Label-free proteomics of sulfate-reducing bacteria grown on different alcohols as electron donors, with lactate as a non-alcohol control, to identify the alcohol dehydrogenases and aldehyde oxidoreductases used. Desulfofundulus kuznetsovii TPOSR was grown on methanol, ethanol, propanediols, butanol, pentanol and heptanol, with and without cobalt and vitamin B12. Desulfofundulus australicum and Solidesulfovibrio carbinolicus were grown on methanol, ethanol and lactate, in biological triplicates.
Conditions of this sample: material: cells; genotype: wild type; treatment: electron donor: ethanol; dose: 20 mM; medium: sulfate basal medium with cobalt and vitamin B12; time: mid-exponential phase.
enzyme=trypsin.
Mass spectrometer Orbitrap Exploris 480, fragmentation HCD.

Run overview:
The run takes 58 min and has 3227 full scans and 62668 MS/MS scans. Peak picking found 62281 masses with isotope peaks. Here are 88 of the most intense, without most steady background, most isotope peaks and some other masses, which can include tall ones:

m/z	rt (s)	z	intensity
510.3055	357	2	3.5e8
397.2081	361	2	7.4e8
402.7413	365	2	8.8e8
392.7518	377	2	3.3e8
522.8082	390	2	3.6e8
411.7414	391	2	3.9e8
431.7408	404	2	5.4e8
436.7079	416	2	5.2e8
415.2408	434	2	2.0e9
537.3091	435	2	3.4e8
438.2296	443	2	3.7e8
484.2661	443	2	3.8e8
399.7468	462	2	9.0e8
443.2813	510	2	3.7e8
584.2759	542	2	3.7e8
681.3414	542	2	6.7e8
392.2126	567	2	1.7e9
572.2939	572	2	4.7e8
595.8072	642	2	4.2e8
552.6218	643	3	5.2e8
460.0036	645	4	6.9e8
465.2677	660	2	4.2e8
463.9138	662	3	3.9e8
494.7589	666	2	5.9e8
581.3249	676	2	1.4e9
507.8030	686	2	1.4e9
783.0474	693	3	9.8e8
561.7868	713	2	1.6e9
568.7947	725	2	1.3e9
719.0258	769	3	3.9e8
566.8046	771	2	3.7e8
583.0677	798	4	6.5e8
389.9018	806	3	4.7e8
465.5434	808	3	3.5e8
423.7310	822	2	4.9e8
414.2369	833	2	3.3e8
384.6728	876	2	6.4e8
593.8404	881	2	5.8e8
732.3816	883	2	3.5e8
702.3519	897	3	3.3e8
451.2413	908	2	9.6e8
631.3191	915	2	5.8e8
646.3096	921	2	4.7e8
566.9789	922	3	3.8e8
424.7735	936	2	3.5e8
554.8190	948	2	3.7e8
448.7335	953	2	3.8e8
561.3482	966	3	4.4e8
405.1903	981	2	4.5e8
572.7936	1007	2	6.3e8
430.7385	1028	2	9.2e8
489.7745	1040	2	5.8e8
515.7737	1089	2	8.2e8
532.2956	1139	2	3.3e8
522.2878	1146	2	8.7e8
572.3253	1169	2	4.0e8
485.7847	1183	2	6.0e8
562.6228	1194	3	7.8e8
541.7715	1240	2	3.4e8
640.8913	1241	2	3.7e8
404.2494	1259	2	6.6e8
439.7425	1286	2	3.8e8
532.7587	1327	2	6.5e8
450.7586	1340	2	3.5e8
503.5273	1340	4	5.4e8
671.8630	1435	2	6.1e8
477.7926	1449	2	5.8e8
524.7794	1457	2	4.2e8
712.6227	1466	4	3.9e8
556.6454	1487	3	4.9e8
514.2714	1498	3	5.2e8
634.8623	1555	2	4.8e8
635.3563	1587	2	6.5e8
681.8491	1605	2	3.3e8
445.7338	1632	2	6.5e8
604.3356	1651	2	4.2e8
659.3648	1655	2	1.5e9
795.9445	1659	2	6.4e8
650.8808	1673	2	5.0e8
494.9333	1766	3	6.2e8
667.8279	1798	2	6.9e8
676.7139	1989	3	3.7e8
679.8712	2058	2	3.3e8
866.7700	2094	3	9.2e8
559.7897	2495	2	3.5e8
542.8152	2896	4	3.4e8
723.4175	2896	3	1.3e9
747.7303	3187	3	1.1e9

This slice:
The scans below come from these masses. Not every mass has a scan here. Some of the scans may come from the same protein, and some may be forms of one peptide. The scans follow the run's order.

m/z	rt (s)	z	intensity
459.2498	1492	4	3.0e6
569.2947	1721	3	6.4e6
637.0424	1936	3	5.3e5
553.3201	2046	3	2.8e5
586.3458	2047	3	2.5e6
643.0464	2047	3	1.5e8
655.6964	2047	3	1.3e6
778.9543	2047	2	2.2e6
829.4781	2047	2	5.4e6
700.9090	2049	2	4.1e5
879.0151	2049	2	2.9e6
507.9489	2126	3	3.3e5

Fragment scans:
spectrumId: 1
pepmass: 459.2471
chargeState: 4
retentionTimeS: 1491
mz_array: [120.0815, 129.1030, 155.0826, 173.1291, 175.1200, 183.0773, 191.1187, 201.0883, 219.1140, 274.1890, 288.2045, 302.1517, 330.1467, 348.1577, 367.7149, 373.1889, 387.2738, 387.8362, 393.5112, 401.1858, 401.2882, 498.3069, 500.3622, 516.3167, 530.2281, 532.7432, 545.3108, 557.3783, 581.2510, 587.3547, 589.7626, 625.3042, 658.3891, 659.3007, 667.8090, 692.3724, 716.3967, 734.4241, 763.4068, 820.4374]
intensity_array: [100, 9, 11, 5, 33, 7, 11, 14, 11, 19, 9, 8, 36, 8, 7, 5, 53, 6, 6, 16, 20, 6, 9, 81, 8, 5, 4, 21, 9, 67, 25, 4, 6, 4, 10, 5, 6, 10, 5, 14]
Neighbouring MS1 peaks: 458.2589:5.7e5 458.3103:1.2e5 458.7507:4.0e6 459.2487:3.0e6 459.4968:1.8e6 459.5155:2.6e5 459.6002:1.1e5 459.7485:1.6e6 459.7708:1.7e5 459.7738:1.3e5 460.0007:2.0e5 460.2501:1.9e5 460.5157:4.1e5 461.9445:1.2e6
Possible peptides:
  KILDQGQAGDNVGVLLR, carrying a calcium ion in place of two protons (+37.947 Da) at an undetermined site	tentative, 40%
  none of these	tentative, 60%
From: Elongation factor Tu (tuf, A0A4P6HN18, Solidesulfovibrio carbinolicus), if the peptide is right
Matched peaks: y1 175.1200 | b11^2+ 589.7626 | y5 557.3783 | y3 401.2882 | b13^2+ 667.8090 | y2 288.2045 | y4 500.3622 | b11-NH3^2+ 581.2510 | b10^2+ 532.7432 | b13-NH3^2+ 659.3007

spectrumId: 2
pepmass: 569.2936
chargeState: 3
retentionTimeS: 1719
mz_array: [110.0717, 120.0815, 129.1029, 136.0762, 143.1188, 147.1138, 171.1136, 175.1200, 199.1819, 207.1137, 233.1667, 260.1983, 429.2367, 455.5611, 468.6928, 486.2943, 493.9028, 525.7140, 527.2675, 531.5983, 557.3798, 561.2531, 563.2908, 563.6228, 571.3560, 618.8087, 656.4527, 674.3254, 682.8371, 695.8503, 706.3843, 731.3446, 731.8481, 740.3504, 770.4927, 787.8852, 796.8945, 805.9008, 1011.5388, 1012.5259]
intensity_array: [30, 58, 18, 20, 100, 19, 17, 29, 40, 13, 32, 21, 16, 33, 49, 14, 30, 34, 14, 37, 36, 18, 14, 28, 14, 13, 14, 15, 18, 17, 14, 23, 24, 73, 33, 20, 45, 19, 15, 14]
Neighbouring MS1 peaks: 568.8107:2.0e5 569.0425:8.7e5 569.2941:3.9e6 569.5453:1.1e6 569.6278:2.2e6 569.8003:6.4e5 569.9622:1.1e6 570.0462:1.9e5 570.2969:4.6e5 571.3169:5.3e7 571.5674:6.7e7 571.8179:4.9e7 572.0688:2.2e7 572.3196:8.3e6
Possible peptides:
  ILDQGQAGDNVGVLLR with a calcium ion in place of two protons (+37.947 Da) (unlocalised)	good, 90%
From: Elongation factor Tu (tuf, A0A4P6HN18, Solidesulfovibrio carbinolicus)
Matched peaks: y14^2+ 740.3504 | y15^2+ 796.8945 | a2 199.1819 | y15^3+ 531.5983 | y5 557.3798 | y7 770.4927 | y13^3+ 455.5611 | y14^3+ 493.9028 | y1 175.1200 | precursor-NH3^3+ 563.6228 | y14-H2O^2+ 13C 731.8481 | y14-H2O^2+ 731.3446 | y15-H2O^2+ 787.8852 | y13^2+ 682.8371 | y13-NH3^2+ 674.3254 | precursor-H2O^3+ 563.2908 | y6 656.4527 | y12^2+ 618.8087

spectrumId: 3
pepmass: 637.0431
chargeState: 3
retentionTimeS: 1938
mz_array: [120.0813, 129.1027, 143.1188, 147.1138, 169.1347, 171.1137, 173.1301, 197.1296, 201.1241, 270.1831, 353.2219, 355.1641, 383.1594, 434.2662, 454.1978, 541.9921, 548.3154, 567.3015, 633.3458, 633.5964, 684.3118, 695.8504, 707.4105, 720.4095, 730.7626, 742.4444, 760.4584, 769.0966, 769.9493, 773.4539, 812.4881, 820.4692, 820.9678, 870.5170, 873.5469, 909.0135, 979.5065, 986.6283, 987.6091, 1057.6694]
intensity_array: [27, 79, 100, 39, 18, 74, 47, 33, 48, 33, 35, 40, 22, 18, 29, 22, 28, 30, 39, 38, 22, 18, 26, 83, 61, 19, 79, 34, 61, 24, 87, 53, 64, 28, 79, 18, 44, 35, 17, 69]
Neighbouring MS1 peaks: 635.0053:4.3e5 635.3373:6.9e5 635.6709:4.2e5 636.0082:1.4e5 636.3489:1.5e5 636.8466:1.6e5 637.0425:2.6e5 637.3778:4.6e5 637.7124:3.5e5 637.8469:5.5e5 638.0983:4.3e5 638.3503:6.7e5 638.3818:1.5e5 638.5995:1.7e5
Possible peptides:
  GIVTVGD[Dehydrated]EVAIIGIKDTVK	fair, 65%
  GIVTVGDE[Dehydrated]VAIIGIKDTVK	speculative, 20%
  none of these	speculative, 15%
The doubt is over which residue is modified.
From: Elongation factor Tu (tuf, A0A4P6HN18, Solidesulfovibrio carbinolicus)
Matched peaks (first sequence): a2 143.1188 | y14^2+ 720.4095 | y7 760.4584 | y1-H2O 129.1027 | y8 873.5469 | b2 171.1137 | y10 1057.6694 | y16^2+ 13C 820.9678 | y15^2+ 769.9493 | y16^2+ 820.4692 | VT internal 201.1241 | VT-CO internal 173.1301 | TVGD[Dehydrated] internal 355.1641 | y1 147.1138 | b4-H2O 353.2219 | y9 986.6283 | b3 270.1831 | VGD[Dehydrated]E internal 383.1594 | y7-H2O 742.4444

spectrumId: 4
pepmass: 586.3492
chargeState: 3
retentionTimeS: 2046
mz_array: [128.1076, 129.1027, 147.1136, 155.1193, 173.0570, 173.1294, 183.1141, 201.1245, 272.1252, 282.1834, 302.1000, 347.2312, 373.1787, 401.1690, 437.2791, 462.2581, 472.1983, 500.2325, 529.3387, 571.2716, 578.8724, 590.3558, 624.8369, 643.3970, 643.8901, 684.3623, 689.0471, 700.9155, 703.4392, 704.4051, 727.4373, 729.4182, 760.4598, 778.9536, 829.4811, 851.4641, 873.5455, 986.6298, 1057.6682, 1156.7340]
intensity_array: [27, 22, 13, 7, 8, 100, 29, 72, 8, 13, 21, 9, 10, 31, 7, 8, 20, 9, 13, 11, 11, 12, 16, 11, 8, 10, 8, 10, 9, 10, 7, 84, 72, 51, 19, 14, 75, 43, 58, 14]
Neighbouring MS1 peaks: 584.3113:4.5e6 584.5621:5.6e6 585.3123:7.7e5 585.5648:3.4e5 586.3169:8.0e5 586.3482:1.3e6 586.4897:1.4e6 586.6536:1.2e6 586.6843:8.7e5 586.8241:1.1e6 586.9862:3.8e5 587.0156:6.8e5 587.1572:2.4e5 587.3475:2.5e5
Possible peptides:
  VTVGDEVAIIGIKDTVK	good, 90%
From: Elongation factor Tu (tuf, A0A4P6HN18, Solidesulfovibrio carbinolicus)
Matched peaks: a2 173.1294 | y14^2+ 729.4182 | y8 873.5455 | y7 760.4598 | b2 201.1245 | y10 1057.6682 | y15^2+ 778.9536 | y9 986.6298 | VGDE internal 401.1690 | b2-H2O 183.1141 | y1-H2O 129.1027 | GDE internal 302.1000 | y16^2+ 829.4811 | y11 1156.7340 | b3-H2O 282.1834 | y1 147.1136 | y10^2+ 529.3387 | y5 590.3558 | y12^2+ 643.3970 | y11^2+ 578.8724 | y3 347.2312 | y6 703.4392 | VGD internal 272.1252 | y4 462.2581 | GD internal 173.0570 | y8^2+ 437.2791

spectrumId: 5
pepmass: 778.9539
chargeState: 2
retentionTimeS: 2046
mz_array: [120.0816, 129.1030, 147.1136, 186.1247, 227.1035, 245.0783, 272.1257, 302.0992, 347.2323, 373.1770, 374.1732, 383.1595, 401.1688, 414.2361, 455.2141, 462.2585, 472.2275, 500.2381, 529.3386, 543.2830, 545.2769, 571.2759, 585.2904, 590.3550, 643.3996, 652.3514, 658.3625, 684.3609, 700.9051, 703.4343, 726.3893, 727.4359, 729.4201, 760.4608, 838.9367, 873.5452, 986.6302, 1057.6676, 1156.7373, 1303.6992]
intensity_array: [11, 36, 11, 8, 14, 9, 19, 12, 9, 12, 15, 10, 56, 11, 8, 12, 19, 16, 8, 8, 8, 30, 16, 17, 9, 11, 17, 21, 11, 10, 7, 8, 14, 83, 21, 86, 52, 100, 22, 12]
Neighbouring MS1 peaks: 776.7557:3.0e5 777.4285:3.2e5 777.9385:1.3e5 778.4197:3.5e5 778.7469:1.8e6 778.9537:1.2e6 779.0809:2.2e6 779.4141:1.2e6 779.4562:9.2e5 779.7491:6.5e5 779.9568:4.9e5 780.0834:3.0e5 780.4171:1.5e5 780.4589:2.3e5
Compared with scan 4, the neutral mass is about 200.13 Da lighter. The two peak together, so the shorter may have broken off the longer in the ion source. Shared peaks include scan 4's y7, y8, y9, y10, y10^2+, y11, y12^2+ and y14^2+.
Possible peptides:
  VGDEVAIIGIKDTVK	firm, 99%
From: Elongation factor Tu (tuf, A0A4P6HN18, Solidesulfovibrio carbinolicus)
Matched peaks: y10 1057.6676 | y8 873.5452 | y7 760.4608 | b4 401.1688 | y9 986.6302 | a2 129.1030 | b6 571.2759 | y11 1156.7373 | b7 684.3609 | b3 272.1257 | y5 590.3550 | b5 500.2381 | y14^2+ 729.4201 | GDE internal 302.0992 | a4 373.1770 | y4 462.2585 | y1 147.1136 | y13^2+ 700.9051 | GIKD internal 414.2361 | y6 703.4343 | b4-H2O 383.1595 | DE internal 245.0783 | y12^2+ 643.3996 | y3 347.2323 | y10^2+ 529.3386 | a6 543.2830

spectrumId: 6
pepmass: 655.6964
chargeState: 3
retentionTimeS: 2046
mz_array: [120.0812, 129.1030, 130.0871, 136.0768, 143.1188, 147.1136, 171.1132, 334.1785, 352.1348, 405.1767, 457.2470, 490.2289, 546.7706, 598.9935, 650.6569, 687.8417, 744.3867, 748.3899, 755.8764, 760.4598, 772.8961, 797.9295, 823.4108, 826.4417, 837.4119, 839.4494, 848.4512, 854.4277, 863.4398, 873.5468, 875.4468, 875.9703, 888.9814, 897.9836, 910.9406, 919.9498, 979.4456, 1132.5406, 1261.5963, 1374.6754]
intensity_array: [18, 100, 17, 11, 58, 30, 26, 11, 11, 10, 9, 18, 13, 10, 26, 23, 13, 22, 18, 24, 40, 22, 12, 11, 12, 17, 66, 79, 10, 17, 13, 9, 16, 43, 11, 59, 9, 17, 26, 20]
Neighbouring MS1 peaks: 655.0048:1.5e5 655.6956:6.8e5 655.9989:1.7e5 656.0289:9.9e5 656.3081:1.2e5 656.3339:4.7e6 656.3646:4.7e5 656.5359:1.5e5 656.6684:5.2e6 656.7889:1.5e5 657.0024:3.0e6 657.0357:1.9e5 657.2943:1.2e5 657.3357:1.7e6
Possible peptides:
  GIVTVGDEVAIIGIKDTVK and a calcium ion in place of two protons (+37.947 Da), position not fixed by the fragments	tentative, 40%
  none of these	tentative, 60%
From: Elongation factor Tu (tuf, A0A4P6HN18, Solidesulfovibrio carbinolicus), if the peptide is right
Matched peaks: y1-H2O 129.1030 | y16^2+ 848.4512 | a2 143.1188 | y17^2+ 897.9836 | y1 147.1136 | b2 171.1132 | y7 760.4598 | y15^2+ 797.9295 | y14^2+ 748.3899 | y1-NH3 130.0871 | y16-H2O^2+ 839.4494 | y8 873.5468 | y17-H2O^2+ 888.9814 | y17^3+ 598.9935 | b10 979.4456

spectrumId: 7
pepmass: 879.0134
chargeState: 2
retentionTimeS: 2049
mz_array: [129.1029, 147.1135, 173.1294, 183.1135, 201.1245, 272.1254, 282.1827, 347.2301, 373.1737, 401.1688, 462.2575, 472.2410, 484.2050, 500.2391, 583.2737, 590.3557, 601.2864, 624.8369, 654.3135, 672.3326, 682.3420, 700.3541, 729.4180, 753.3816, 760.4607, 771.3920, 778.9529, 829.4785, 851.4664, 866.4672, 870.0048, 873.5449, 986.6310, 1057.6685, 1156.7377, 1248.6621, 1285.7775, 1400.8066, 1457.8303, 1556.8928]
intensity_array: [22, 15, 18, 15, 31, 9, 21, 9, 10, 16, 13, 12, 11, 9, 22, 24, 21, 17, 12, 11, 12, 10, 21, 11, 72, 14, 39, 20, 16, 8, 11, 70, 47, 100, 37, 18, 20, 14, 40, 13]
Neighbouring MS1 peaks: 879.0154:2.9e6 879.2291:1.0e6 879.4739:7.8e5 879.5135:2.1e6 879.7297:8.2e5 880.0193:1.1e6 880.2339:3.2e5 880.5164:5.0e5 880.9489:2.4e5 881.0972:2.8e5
The same neutral mass as scan 4, in a different charge state and at about the same time. The peaks in common include that scan's y7, y8, y9, y10, y11, y14^2+, y15^2+ and y16^2+.
Possible peptides:
  VTVGDEVAIIGIKDTVK	firm, 99%
From: Elongation factor Tu (tuf, A0A4P6HN18, Solidesulfovibrio carbinolicus)
Matched peaks: y10 1057.6685 | y7 760.4607 | y8 873.5449 | y9 986.6310 | y14 1457.8303 | y15^2+ 778.9529 | y11 1156.7377 | b2 201.1245 | y5 590.3557 | b6-H2O 583.2737 | y1-H2O 129.1029 | b3-H2O 282.1827 | y14^2+ 729.4180 | b6 601.2864 | y16^2+ 829.4785 | y12 1285.7775 | a2 173.1294 | VGDE internal 401.1688 | b2-H2O 183.1135 | y1 147.1135 | b8 771.3920 | y13 1400.8066 | y4 462.2575 | y15 1556.8928 | b7-H2O 682.3420 | b5 472.2410 | b8-H2O 753.3816 | precursor-H2O^2+ 870.0048 | b7 700.3541 | TVGD internal 373.1737 | y3 347.2301 | VGD internal 272.1254 | b9-H2O 866.4672

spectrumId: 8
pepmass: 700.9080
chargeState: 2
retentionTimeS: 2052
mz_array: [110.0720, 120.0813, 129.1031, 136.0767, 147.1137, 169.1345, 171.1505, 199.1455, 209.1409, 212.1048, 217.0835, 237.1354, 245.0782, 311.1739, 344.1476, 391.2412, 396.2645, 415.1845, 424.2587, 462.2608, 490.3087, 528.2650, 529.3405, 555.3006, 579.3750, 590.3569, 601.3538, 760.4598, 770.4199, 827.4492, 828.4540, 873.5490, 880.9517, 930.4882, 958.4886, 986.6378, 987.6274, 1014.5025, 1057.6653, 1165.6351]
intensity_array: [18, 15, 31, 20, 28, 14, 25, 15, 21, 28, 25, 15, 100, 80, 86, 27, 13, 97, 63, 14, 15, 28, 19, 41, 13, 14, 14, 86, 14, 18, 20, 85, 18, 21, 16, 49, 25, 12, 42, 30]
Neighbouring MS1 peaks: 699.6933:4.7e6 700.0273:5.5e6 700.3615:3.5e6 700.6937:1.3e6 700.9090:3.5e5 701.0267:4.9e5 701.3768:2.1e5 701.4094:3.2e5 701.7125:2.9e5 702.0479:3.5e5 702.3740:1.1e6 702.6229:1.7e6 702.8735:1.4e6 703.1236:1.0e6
Compared with scan 5, this peptide measures about 156.09 Da lighter. The two peak together, so the shorter may have broken off the longer in the ion source. The peaks in common include that scan's y1, y4, y5, y7, y8, y9, y10 and y10^2+. Moved by the same mass: that scan's b4 to 245.0782 (b2 here), b5 to 344.1476 (b3 here), b6 to 415.1845 (b4 here), b7 to 528.2650 (b5 here).
Possible peptides:
  DEVAIIGIKDTVK	firm, 99%
From: Elongation factor Tu (tuf, A0A4P6HN18, Solidesulfovibrio carbinolicus)
Matched peaks: b2 245.0782 | b4 415.1845 | y7 760.4598 | b3 344.1476 | y8 873.5490 | y9 986.6378 | y10 1057.6653 | y1-H2O 129.1031 | y1 147.1137 | b5 528.2650 | a2 217.0835 | y10^2+ 529.3405 | y4 462.2608 | y5 590.3569

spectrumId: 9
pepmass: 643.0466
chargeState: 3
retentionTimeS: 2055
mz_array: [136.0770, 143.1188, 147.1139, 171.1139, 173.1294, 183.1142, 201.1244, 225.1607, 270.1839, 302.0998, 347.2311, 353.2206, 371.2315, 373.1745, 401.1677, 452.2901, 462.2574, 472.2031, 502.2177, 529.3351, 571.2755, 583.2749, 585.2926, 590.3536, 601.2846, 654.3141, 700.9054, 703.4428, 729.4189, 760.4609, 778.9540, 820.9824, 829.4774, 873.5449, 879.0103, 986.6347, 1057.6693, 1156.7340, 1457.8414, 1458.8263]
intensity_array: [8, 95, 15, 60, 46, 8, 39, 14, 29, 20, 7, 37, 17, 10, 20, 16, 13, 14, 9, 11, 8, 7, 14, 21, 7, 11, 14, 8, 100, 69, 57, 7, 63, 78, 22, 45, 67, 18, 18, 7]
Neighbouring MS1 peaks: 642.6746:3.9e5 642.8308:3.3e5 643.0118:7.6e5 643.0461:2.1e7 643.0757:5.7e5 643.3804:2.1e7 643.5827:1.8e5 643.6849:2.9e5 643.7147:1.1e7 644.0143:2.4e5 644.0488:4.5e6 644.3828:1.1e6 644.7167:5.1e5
Against scan 4, this peptide measures about 170.09 Da heavier. The two peak together, so the shorter may have broken off the longer in the ion source. Shared peaks include that scan's y8, y9, y10, y10^2+, y11, y14^2+, y15^2+ and y16^2+.
Possible peptides:
  GIVTVGDEVAIIGIKDTVK	firm, 99%
From: Elongation factor Tu (tuf, A0A4P6HN18, Solidesulfovibrio carbinolicus)
Matched peaks: y14^2+ 729.4189 | a2 143.1188 | y8 873.5449 | y7 760.4609 | y10 1057.6693 | y16^2+ 829.4774 | b2 171.1139 | y15^2+ 778.9540 | VT-CO internal 173.1294 | y9 986.6347 | VT internal 201.1244 | b4-H2O 353.2206 | b3 270.1839 | y17^2+ 879.0103 | y5 590.3536 | VGDE internal 401.1677 | GDE internal 302.0998 | y14 1457.8414 | y11 1156.7340 | b4 371.2315 | b5-H2O 452.2901 | y1 147.1139 | y13^2+ 700.9054 | y4 462.2574 | y10^2+ 529.3351 | TVGD internal 373.1745 | VT-H2O internal 183.1142 | y6 703.4428 | y3 347.2311

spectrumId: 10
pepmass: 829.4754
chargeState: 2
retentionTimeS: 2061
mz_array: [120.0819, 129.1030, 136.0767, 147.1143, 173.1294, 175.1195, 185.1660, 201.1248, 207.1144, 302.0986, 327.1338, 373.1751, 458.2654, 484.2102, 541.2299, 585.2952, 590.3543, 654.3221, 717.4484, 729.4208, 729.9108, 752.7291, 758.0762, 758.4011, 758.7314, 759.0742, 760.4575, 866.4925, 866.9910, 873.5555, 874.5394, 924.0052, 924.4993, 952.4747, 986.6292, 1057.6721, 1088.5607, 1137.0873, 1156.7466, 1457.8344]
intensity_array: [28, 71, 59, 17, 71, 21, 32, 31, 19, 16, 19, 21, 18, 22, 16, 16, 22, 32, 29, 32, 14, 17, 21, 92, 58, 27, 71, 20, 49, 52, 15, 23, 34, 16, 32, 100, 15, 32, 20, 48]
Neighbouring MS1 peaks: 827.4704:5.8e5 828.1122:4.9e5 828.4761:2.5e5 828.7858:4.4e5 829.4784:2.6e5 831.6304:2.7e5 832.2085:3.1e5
Compared with scan 7, the neutral mass is about 99.08 Da lighter. The two peak together, so the shorter may have broken off the longer in the ion source. Shared peaks include that scan's y5, y7, y8, y9, y10, y11, y14 and y14^2+. Shifted by that mass: scan 7's b5 to 373.1751 (b4 here).
Possible peptides:
  TVGDEVAIIGIKDTVK	firm, 99%
From: Elongation factor Tu (tuf, A0A4P6HN18, Solidesulfovibrio carbinolicus)
Matched peaks: y10 1057.6721 | y7 760.4575 | y1-H2O 129.1030 | a2 173.1294 | y8 873.5555 | y14 1457.8344 | b7-H2O 654.3221 | y14^2+ 729.4208 | y9 986.6292 | b2 201.1248 | y5 590.3543 | b5-H2O 484.2102 | b4 373.1751 | y11 1156.7466 | IKDT internal 458.2654 | y1 147.1143 | GDE internal 302.0986

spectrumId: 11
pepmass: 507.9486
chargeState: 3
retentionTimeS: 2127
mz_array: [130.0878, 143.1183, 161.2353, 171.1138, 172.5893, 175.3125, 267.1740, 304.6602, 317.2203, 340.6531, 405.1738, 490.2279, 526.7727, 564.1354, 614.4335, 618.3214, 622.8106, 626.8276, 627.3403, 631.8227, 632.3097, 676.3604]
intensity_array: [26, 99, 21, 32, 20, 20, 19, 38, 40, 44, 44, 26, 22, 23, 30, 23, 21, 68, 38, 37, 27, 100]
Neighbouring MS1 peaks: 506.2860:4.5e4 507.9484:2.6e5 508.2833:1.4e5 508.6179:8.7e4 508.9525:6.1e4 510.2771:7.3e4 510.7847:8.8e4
Possible peptides:
  GIVTVGDEVAIIGIK, carrying a calcium ion in place of two protons (+37.947 Da) at an undetermined site	tentative, 40%
  none of these	tentative, 60%
From: Elongation factor Tu (tuf, A0A4P6HN18, Solidesulfovibrio carbinolicus), if the peptide is right
Matched peaks: y13^2+ 676.3604 | a2 143.1183 | y12^2+ 626.8276 | y3 317.2203 | b2 171.1138 | y6 614.4335 | y1-NH3 130.0878 | y12-NH3^2+ 618.3214 | y10^2+ 526.7727

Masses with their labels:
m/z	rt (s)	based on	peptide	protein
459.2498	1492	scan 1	KILDQGQAGDNVGVLLR, carrying a calcium ion in place of two protons (+37.947 Da) at an undetermined site (only a guess)	tuf, if the peptide is right
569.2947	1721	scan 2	ILDQGQAGDNVGVLLR + a calcium ion in place of two protons (+37.947 Da) (site open)	tuf
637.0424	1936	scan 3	GIVTVGD[Dehydrated]EVAIIGIKDTVK (site uncertain)	tuf
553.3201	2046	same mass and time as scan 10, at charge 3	TVGDEVAIIGIKDTVK	tuf
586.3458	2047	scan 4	VTVGDEVAIIGIKDTVK	tuf
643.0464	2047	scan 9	GIVTVGDEVAIIGIKDTVK	tuf
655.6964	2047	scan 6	GIVTVGDEVAIIGIKDTVK plus a calcium ion in place of two protons (+37.947 Da), site not determined (only a guess)	tuf, if the peptide is right
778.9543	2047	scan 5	VGDEVAIIGIKDTVK	tuf
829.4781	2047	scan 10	TVGDEVAIIGIKDTVK	tuf
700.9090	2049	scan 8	DEVAIIGIKDTVK	tuf
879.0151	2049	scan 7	VTVGDEVAIIGIKDTVK	tuf
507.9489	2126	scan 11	GIVTVGDEVAIIGIK, carrying a calcium ion in place of two protons (+37.947 Da) at an undetermined site (only a guess)	tuf, if the peptide is right

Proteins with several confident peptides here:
- Scans 2, 3, 4, 5, 7, 8, 9 and 10: 6 peptides of Elongation factor Tu (tuf, A0A4P6HN18, Solidesulfovibrio carbinolicus). These scans cover residues 238-256 and 268-283 of its 397 residues. Scans 1, 6 and 11 may belong here too.